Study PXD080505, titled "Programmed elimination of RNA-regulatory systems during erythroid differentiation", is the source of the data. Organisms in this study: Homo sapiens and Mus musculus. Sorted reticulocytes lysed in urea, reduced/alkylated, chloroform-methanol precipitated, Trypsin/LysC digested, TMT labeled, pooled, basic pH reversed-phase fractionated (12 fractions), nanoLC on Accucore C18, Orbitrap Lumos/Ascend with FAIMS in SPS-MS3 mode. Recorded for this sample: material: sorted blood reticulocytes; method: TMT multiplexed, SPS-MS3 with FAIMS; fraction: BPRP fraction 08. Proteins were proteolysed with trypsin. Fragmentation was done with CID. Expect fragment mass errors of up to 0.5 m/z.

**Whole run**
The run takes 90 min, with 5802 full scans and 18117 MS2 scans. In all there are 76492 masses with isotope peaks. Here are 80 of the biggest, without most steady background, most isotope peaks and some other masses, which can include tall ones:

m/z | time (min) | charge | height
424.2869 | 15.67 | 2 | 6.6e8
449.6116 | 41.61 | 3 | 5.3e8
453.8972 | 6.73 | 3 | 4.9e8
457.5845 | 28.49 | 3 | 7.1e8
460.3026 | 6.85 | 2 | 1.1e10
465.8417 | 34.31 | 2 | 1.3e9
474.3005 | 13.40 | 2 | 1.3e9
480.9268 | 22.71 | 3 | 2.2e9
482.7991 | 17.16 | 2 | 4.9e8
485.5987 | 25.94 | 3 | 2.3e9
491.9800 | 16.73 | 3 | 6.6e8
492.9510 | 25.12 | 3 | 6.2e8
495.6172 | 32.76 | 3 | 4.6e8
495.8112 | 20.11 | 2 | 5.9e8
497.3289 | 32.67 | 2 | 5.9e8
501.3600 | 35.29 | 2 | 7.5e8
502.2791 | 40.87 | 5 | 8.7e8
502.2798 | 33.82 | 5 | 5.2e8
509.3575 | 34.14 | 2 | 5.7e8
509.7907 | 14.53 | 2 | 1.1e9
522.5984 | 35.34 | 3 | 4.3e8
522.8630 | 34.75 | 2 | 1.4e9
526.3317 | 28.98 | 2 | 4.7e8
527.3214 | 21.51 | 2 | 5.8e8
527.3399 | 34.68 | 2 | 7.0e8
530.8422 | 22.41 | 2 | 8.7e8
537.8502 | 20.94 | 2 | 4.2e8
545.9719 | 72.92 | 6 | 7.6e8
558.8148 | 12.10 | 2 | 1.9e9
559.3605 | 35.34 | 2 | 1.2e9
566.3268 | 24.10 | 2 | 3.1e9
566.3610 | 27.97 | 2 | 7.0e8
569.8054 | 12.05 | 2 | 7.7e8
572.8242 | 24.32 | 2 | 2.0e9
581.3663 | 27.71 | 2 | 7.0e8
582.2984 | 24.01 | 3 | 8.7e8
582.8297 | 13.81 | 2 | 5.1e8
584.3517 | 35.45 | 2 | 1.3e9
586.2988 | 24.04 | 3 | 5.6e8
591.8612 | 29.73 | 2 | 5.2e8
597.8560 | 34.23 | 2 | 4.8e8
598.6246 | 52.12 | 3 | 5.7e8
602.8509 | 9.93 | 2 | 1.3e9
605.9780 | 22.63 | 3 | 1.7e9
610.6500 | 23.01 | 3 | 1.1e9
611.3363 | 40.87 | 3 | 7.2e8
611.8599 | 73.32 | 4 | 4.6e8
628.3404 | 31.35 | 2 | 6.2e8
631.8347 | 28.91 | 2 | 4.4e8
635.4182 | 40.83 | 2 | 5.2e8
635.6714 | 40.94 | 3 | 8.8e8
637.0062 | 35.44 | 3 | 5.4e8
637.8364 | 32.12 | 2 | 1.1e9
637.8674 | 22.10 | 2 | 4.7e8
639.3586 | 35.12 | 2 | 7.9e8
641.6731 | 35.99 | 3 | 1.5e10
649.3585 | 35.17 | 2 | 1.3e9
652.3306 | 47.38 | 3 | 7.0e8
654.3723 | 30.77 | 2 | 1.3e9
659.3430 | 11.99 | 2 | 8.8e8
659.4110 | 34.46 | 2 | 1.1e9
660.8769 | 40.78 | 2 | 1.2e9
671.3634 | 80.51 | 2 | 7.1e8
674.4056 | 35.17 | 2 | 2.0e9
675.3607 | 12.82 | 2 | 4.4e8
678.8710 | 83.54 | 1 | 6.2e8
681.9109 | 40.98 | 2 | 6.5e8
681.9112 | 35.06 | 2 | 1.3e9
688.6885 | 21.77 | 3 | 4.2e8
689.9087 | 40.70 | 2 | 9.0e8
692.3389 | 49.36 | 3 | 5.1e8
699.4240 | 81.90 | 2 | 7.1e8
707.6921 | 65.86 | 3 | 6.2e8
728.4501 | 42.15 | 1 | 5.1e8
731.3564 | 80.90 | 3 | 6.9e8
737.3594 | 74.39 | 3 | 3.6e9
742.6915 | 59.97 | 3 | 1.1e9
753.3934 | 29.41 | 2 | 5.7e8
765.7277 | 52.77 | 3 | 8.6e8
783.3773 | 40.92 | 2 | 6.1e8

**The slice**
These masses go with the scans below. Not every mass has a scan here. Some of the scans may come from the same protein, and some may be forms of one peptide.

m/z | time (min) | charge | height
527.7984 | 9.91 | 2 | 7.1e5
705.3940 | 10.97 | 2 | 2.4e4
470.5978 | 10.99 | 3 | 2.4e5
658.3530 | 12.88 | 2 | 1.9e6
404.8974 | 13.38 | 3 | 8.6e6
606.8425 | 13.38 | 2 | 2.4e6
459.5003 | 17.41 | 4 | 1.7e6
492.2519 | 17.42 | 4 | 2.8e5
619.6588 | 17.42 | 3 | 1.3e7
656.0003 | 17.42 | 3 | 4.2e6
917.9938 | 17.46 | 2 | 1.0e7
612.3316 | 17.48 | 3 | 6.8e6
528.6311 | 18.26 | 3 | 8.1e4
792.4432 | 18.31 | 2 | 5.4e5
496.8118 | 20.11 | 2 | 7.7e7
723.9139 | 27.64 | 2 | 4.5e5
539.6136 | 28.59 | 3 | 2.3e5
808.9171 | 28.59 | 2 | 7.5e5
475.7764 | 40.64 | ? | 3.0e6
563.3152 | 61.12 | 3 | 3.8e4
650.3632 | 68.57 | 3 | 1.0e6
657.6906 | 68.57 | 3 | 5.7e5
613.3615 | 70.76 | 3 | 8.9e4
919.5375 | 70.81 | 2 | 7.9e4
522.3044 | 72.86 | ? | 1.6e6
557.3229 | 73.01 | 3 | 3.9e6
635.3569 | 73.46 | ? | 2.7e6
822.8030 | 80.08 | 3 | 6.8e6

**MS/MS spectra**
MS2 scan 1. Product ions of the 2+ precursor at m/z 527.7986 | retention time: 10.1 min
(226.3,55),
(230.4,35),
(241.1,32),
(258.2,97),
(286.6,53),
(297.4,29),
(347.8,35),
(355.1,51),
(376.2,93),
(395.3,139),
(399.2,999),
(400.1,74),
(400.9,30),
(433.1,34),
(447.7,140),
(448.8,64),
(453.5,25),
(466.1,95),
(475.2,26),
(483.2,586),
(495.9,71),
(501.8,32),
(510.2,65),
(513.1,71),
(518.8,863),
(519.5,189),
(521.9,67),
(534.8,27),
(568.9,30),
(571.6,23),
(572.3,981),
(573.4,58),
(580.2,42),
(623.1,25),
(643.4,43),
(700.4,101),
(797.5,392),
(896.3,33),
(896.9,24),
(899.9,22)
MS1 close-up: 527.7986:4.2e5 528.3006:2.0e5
Fragment ions: y1 376.2 | y2 475.2 | y3 572.3 | y4 643.4 | y5 700.4 | y6 797.5 | y6^2+ 399.2 | y7^2+ 447.7 | b2 258.2 | b3 355.1 | b5 483.2 | b6 580.2 | b5-NH3 466.1 | p-H2O^2+ 518.8 | y3 13C 573.4
Possible sequences:
- C(+57.02)PPGAPVK(+229.16): 99%

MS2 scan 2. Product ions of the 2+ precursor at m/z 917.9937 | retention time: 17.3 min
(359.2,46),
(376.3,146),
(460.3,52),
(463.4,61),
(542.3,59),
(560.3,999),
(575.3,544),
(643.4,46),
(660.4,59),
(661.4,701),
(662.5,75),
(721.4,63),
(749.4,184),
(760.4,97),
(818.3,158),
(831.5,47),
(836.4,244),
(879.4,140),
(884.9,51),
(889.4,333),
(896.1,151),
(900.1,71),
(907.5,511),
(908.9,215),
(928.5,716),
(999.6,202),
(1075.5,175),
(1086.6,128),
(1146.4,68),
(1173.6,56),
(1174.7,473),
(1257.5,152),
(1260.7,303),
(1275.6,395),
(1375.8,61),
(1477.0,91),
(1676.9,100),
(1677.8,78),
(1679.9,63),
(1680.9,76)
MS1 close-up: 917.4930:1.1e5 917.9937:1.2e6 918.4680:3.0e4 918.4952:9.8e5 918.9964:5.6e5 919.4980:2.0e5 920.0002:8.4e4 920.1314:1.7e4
Fragment ions: y1 376.3 | y2 463.4 | y3 560.3 | y4 661.4 | y5 760.4 | y6 831.5 | y7 928.5 | y8 999.6 | y9 1086.6 | y10 1173.6 | y11 1260.7 | y12 1375.8 | y13 1477.0 | b2 460.3 | b3 575.3 | b5 749.4 | b6 836.4 | b7 907.5 | b9 1075.5 | b10 1174.7 | b11 1275.6 | y3-H2O 542.3 | y4-H2O 643.4 | b6-H2O 818.3 | b7-H2O 889.4 | b11-H2O 1257.5 | a5 721.4 | a7 879.4 | p-H2O^2+ 908.9
Possible sequences:
- (+229.16)-ETDSSSAPAVTPSK(+229.16): 99%

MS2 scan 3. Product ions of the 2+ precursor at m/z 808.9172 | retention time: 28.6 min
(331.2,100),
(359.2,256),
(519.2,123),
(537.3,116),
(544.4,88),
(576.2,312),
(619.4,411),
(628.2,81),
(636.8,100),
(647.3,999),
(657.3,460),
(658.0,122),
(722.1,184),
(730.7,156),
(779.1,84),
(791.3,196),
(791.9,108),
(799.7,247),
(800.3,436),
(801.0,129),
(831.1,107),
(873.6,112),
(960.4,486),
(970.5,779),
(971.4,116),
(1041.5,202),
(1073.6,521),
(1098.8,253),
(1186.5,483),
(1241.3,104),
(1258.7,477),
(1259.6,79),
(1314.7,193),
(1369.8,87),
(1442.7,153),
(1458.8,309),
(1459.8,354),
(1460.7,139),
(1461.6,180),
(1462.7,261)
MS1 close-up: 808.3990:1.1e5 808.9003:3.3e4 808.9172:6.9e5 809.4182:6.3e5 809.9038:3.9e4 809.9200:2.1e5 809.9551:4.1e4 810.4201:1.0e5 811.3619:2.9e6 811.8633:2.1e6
Fragment ions: y4 544.4 | y5 657.3 | y7 873.6 | y8 970.5 | y9 1041.5 | y11 1258.7 | b1 359.2 | b2 519.2 | b3 576.2 | b4 647.3 | b7 960.4 | b8 1073.6 | b9 1186.5 | b10 1314.7 | b11 1442.7 | a1 331.2 | a4 619.4 | p-H2O^2+ 800.3 | y8 13C 971.4 | y11 13C 1259.6
Possible sequences:
- (+229.16)-EC(+57.02)GAPSELLQQR: 99%

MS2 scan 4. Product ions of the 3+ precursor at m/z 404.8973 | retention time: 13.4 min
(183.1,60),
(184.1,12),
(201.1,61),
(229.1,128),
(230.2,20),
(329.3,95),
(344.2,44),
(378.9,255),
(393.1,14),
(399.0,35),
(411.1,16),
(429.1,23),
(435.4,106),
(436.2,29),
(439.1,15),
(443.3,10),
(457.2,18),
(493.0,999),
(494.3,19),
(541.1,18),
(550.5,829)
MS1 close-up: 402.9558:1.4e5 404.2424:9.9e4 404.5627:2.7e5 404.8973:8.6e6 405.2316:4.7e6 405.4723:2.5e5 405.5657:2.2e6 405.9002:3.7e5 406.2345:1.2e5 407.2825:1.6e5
Fragment ions: y4^2+ 329.3 | y5^2+ 378.9 | y6^2+ 435.4 | y7^2+ 493.0 | y8^2+ 550.5 | b3 344.2 | a2 201.1 | b2 or b4^2+ 229.1 | p-H2O^3+ 399.0
Possible sequences:
- IDDIVSGHK(+229.16): 99%

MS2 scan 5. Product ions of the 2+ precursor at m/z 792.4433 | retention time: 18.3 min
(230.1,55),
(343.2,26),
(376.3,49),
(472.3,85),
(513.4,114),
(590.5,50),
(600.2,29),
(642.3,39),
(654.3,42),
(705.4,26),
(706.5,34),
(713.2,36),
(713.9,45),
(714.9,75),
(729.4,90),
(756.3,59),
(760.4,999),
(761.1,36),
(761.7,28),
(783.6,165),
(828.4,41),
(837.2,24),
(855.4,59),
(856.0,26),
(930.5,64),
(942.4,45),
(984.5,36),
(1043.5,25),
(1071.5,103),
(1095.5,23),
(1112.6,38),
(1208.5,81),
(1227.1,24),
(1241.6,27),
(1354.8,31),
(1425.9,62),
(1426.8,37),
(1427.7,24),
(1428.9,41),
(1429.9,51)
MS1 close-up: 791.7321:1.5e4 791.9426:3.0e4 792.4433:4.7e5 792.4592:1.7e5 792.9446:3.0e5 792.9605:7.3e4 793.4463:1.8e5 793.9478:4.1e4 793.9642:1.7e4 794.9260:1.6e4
Fragment ions: y1 376.3 | y2 513.4 | y3 642.3 | y4 756.3 | y5 855.4 | y6 984.5 | y7 1112.6 | y8 1241.6 | b1 343.2 | b2 472.3 | b3 600.2 | b4 729.4 | b5 828.4 | b6 942.4 | b7 1071.5 | b8 1208.5 | y7-NH3 1095.5 | a7 1043.5 | p-H2O^2+ 783.6
Possible sequences:
- (+229.16)-LEQEVNEHK(+229.16): 99%

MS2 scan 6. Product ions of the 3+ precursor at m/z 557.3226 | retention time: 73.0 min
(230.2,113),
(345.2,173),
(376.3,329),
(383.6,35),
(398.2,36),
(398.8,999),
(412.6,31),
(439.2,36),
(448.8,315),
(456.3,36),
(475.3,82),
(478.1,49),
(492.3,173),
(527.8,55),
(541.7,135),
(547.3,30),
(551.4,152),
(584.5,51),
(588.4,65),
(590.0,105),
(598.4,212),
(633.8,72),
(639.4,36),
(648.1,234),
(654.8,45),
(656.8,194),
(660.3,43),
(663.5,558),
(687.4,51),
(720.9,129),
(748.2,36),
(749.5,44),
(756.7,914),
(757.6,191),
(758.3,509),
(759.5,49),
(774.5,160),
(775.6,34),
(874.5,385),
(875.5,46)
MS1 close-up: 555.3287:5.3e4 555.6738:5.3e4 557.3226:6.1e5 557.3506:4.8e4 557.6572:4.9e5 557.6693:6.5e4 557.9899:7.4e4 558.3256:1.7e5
Fragment ions: y1 376.3 | y2 475.3 | y3 588.4 | y4 687.4 | y5 774.5 | y6^2+ 456.3 | y9^2+ 590.0 | y10^2+ 663.5 | b1 345.2 | b2 492.3 | b4 660.3 | b6^2+ 448.8 | b9^2+ 598.4 | b10^2+ 648.1 | b8^2+ or y8^2+ 541.7 | p-H2O^3+ 551.4 | y5 13C 775.6
Possible sequences:
- (+229.16)-DFPAVDSVLVK(+229.16) with a sodium ion in place of a proton (+21.982 Da) (unlocalised): 90%

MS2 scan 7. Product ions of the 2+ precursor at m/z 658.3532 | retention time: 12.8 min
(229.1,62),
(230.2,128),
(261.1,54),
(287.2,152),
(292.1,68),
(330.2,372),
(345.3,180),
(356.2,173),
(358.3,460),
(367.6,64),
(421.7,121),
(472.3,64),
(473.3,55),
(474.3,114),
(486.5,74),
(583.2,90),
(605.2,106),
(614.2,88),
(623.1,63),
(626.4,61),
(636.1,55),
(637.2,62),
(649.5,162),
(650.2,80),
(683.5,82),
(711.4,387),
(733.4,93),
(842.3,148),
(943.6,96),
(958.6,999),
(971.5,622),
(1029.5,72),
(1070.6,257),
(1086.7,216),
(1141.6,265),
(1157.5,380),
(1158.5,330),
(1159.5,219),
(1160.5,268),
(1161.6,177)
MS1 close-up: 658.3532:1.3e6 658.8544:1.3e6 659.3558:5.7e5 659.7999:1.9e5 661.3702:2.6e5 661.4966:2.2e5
Fragment ions: y3 345.3 | y4 474.3 | y6 733.4 | y8 958.6 | y9 1029.5 | b1 287.2 | b2 358.3 | b4 583.2 | b5 711.4 | b7 971.5 | b8 1070.6 | b9 1141.6 | y2-NH3 229.1 | a2 330.2 | p-H2O^2+ 649.5 | p-NH3^2+ 650.2
Possible sequences:
- (+229.16)-GAPQQMEVAR: 99%

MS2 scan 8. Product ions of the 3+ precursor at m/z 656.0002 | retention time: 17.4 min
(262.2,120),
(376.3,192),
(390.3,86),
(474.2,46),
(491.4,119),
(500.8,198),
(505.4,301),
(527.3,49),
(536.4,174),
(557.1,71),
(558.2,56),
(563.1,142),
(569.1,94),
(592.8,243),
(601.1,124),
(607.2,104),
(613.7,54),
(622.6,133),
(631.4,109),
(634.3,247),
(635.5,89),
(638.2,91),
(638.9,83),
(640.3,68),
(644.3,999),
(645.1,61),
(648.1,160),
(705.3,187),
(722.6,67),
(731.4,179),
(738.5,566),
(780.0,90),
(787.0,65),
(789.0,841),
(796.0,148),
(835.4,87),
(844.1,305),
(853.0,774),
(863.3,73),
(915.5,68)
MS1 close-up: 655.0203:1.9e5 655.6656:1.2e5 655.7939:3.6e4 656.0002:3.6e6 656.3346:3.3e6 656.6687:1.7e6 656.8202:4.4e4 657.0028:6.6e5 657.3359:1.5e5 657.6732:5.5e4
Fragment ions: y1 376.3 | y2 505.4 | y3 634.3 | y4 705.3 | y7^2+ 500.8 | y8^2+ 536.4 | y9^2+ 592.8 | y11^2+ 738.5 | y12^2+ 789.0 | y13^2+ 853.0 | y13^3+ 569.1 | y14^3+ 607.2 | b2 262.2 | b3 390.3 | b4 491.4 | b11^2+ 631.4 | b13^2+ 731.4 | b14^2+ 796.0 | y8-H2O^2+ 527.3 | y10-H2O^2+ 648.1 | y12-H2O^2+ 780.0 | y13-H2O^2+ 844.1 | b4-NH3 474.2 | b11-H2O^2+ 622.6 | b13-H2O^2+ 722.6 | b14-H2O^2+ 787.0 | y3 13C 635.5
Possible sequences:
- FNQTYQLAHGTAEEK(+229.16): 99%

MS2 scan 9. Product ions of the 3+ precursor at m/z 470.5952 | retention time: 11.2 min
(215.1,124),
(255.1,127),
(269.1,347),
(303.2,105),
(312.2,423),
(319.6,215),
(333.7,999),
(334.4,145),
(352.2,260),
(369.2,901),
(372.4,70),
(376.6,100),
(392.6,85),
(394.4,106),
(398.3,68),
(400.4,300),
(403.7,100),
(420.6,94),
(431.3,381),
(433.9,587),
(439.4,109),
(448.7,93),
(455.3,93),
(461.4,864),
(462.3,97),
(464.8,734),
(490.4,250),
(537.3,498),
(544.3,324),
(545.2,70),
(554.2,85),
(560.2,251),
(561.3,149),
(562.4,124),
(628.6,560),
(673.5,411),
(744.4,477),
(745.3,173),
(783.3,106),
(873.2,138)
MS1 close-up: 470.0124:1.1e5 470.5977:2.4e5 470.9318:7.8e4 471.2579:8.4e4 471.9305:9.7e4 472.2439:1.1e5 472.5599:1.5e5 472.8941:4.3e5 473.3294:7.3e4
Fragment ions: y2 303.2 | y3 431.3 | y4 544.3 | y5 673.5 | y6 744.4 | b2 400.4 | b3 537.3 | b3^2+ 269.1 | b4^2+ 333.7 | b5^2+ 369.2 | b6^2+ 433.9 | b7^2+ 490.4 | a2 372.4 | p-H2O^3+ 464.8 | y4 13C 545.2 | y6 13C 745.3
Possible sequences:
- (+229.16)-GLHEAELQQR: 99%

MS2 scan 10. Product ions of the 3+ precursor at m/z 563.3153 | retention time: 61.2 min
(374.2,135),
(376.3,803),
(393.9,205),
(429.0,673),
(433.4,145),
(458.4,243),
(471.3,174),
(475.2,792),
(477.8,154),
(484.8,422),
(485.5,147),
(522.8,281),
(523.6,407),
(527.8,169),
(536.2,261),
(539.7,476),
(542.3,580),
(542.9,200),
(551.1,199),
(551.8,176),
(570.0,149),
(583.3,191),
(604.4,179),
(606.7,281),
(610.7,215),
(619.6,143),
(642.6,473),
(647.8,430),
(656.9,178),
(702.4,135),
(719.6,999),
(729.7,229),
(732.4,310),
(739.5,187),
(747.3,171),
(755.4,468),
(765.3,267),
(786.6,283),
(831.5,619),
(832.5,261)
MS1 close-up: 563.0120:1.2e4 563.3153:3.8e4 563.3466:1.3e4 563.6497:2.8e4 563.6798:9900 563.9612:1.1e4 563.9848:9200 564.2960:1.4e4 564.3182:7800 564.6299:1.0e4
Fragment ions: y1 376.3 | y2 523.6 | y3 610.7 | y4 739.5 | b5 729.7 | b6 786.6 | b6^2+ 393.9
Possible sequences:
- (+229.16)-SLGELGYESFK(+229.16): 90%

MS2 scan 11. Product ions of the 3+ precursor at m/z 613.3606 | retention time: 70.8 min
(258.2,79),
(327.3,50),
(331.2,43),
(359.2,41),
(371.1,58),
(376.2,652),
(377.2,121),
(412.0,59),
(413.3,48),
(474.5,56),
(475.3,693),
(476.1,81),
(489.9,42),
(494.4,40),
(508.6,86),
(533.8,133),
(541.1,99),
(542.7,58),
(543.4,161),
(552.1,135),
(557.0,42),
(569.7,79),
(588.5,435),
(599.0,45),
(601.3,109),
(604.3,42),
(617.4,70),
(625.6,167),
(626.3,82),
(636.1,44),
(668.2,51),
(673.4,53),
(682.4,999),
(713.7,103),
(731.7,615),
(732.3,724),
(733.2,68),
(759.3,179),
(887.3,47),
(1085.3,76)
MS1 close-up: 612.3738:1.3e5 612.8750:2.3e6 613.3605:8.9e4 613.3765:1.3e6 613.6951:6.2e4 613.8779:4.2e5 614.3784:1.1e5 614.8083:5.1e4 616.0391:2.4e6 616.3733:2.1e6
Fragment ions: y1 376.2 | y2 475.3 | y3 588.5 | y5^2+ 412.0 | b5 759.3 | b6 887.3 | b7^2+ 508.6 | b8^2+ 552.1 | b9^2+ 625.6 | b10^2+ 682.4 | b11^2+ 732.3 | b8-H2O^2+ 543.4 | b10-H2O^2+ 673.4 | a1 331.2 | y1 13C 377.2 | y2 13C 476.1
Possible sequences:
- (+229.16)-ELSTVQESFLVK(+229.16): 99%

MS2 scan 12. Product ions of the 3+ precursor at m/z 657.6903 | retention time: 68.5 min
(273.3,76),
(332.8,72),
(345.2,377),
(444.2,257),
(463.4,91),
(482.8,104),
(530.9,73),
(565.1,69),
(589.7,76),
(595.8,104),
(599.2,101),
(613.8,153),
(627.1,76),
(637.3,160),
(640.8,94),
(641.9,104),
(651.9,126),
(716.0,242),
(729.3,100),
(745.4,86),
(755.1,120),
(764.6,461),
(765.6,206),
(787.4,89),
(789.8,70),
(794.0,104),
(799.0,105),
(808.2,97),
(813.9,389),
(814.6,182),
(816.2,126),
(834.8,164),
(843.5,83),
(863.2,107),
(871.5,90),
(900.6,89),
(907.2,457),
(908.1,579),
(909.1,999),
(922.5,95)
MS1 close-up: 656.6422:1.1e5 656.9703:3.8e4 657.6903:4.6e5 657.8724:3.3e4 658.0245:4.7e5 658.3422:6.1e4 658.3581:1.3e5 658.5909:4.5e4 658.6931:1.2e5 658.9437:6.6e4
Fragment ions: y2 463.4 | y11^2+ 613.8 | y13^2+ 716.0 | y14^2+ 764.6 | y15^2+ 813.9 | b1 345.2 | b2 444.2 | b5 745.4 | b6 816.2 | b12-H2O^2+ 641.9 | p-H2O^3+ 651.9
Possible sequences:
- (+229.16)-DVPGFAIGGLSGGESK(+229.16) with a sodium ion in place of a proton (+21.982 Da); the site is not settled: 30%

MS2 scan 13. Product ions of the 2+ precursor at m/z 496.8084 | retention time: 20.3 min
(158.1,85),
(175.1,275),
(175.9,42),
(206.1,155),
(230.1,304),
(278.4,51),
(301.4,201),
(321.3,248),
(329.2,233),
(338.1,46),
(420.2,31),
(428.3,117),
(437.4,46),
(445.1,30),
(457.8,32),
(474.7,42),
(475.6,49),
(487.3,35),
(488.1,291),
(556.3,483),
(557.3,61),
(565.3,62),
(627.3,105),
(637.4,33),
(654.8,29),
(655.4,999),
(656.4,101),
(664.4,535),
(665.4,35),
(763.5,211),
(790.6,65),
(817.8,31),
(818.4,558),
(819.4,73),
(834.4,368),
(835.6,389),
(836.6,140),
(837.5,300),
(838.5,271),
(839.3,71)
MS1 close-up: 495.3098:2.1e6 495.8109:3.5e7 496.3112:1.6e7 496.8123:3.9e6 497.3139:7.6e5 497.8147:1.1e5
Fragment ions: y1 175.1 | y2 338.1 | y3 437.4 | y5 565.3 | y6 664.4 | b1 329.2 | b2 428.3 | b4 556.3 | b5 655.4 | b6 818.4 | y1-NH3 158.1 | y3-NH3 420.2 | b5-H2O 637.4 | a5 627.3 | a6 790.6 | p-H2O^2+ 488.1 | b4 13C 557.3 | b5 13C 656.4 | y6 13C 665.4 | b6 13C 819.4
Possible sequences:
- (+229.16)-VVGAVYR: 98%

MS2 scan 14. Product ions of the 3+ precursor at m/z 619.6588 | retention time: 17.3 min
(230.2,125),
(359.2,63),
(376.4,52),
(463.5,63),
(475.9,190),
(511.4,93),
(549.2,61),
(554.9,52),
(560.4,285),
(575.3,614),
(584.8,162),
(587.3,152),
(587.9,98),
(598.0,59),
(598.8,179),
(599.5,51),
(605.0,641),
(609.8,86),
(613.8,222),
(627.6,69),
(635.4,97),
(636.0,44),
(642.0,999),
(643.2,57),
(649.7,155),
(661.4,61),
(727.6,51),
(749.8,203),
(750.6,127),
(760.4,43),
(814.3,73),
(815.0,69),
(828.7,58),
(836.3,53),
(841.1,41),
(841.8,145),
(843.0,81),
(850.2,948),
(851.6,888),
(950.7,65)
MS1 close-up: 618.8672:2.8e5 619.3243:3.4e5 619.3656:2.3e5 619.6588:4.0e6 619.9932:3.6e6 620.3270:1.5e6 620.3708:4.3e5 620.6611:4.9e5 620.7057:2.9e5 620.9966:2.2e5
Fragment ions: none
Possible sequences: none found

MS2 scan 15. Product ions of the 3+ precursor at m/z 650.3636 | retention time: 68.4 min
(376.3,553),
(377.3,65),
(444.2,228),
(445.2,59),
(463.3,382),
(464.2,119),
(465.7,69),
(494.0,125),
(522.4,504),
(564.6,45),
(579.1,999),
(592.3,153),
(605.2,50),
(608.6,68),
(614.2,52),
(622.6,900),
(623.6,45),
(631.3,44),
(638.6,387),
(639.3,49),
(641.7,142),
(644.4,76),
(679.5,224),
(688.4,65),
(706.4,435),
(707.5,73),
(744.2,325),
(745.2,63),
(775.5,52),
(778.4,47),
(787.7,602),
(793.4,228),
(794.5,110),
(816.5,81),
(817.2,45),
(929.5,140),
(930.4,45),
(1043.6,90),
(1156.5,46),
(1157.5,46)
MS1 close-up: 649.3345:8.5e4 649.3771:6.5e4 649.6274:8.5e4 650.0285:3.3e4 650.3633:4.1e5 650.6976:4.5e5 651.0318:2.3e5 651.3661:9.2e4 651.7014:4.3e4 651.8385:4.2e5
Fragment ions: y1 376.3 | y2 463.3 | y3 592.3 | y5 706.4 | y6 793.4 | b2 444.2 | b6 816.5 | b7 929.5 | b8^2+ 494.0 | b9 1043.6 | b9^2+ 522.4 | b10^2+ 579.1 | b11^2+ 622.6 | b13^2+ 679.5 | b14^2+ 744.2 | b15^2+ 787.7 | y4-H2O 631.3 | y5-H2O 688.4 | y6-H2O 775.5 | b12-H2O^2+ 641.7 | b15-H2O^2+ 778.4 | p-H2O^3+ 644.4 | y1 13C 377.3 | y2 13C 464.2 | y5 13C 707.5 | y6 13C 794.5 | b7 13C 930.4
Possible sequences:
- (+229.16)-DVPGFAIGGLSGGESK(+229.16): 99%

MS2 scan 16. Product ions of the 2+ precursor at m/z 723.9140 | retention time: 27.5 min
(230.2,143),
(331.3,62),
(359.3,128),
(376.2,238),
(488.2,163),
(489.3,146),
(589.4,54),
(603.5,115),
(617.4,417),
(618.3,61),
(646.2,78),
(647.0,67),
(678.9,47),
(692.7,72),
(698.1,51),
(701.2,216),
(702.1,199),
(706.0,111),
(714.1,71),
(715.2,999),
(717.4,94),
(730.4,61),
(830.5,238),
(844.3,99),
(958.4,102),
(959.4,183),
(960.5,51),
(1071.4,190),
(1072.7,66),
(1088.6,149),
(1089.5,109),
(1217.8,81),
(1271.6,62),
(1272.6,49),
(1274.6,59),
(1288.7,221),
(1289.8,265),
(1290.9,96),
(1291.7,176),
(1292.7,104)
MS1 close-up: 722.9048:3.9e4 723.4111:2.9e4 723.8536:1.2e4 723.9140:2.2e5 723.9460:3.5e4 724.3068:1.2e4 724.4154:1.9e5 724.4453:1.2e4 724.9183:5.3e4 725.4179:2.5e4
Fragment ions: y1 376.2 | y3 603.5 | y4 717.4 | y5 830.5 | y6 959.4 | y7 1088.6 | b2 488.2 | b3 617.4 | b4 730.4 | b5 844.3 | b6 958.4 | b7 1071.4 | a1 331.3 | a3 589.4 | p-H2O^2+ 715.2 | b3 13C 618.3 | y6 13C 960.5 | y7 13C 1089.5
Possible sequences:
- (+229.16)-EEEINNLK(+229.16): 98%

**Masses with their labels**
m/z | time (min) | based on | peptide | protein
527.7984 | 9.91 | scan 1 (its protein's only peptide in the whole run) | C(+57.02)PPGAPVK(+229.16) | Retreg2 (rests on one peptide)
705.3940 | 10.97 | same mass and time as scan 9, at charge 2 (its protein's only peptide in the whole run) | (+229.16)-GLHEAELQQR | Cep131 (rests on one peptide)
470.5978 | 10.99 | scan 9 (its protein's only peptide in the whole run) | (+229.16)-GLHEAELQQR | Cep131 (rests on one peptide)
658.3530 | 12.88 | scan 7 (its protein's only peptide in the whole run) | (+229.16)-GAPQQMEVAR | Fubp3 (rests on one peptide)
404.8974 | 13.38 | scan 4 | IDDIVSGHK(+229.16) | Cct3
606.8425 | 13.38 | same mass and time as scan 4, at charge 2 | IDDIVSGHK(+229.16) | Cct3
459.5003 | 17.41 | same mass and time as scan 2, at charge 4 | (+229.16)-ETDSSSAPAVTPSK(+229.16) | Usp14
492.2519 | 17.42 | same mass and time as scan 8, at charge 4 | FNQTYQLAHGTAEEK(+229.16) | Ttll12
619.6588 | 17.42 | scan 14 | not assigned | -
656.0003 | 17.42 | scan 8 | FNQTYQLAHGTAEEK(+229.16) | Ttll12
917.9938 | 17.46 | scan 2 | (+229.16)-ETDSSSAPAVTPSK(+229.16) | Usp14
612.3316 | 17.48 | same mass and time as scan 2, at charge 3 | (+229.16)-ETDSSSAPAVTPSK(+229.16) | Usp14
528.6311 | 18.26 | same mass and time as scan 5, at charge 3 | (+229.16)-LEQEVNEHK(+229.16) | Rock1
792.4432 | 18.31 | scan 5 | (+229.16)-LEQEVNEHK(+229.16) | Rock1
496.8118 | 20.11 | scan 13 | (+229.16)-VVGAVYR | Abcc1
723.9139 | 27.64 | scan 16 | (+229.16)-EEEINNLK(+229.16) | Rock1 (or a close relative)
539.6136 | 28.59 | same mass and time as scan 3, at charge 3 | (+229.16)-EC(+57.02)GAPSELLQQR | Abcc1
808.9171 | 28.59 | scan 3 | (+229.16)-EC(+57.02)GAPSELLQQR | Abcc1
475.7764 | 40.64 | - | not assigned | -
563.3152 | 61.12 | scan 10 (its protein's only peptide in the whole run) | (+229.16)-SLGELGYESFK(+229.16) | Ogfrl1 (rests on one peptide)
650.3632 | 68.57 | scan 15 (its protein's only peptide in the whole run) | (+229.16)-DVPGFAIGGLSGGESK(+229.16) | Qtrt1 (rests on one peptide)
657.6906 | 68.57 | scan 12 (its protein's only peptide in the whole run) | (+229.16)-DVPGFAIGGLSGGESK(+229.16) and a sodium ion in place of a proton (+21.982 Da), position not fixed by the fragments (only a guess) | Qtrt1, if the peptide is right (rests on one peptide)
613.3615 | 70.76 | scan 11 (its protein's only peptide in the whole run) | (+229.16)-ELSTVQESFLVK(+229.16) | A2ML1 (rests on one peptide)
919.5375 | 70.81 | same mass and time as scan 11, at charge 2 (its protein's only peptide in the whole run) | (+229.16)-ELSTVQESFLVK(+229.16) | A2ML1 (rests on one peptide)
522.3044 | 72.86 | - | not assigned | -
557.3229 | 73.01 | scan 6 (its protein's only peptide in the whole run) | (+229.16)-DFPAVDSVLVK(+229.16) with a sodium ion in place of a proton (+21.982 Da); the site is not settled | Hectd3 (rests on one peptide)
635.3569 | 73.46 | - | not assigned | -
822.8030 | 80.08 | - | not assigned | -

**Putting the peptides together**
- Scans 3 and 13: 2 peptides of Multidrug resistance-associated protein 1 (Abcc1, O35379). These scans cover residues 400-406 and 1504-1515 of its 1528 residues.
- Scans 5 and 16: 2 peptides of Rho-associated protein kinase 1 (Rock1, P70335). These scans cover residues 684-692 and 978-985 of its 1354 residues. 1 of the peptides could also come from a close relative.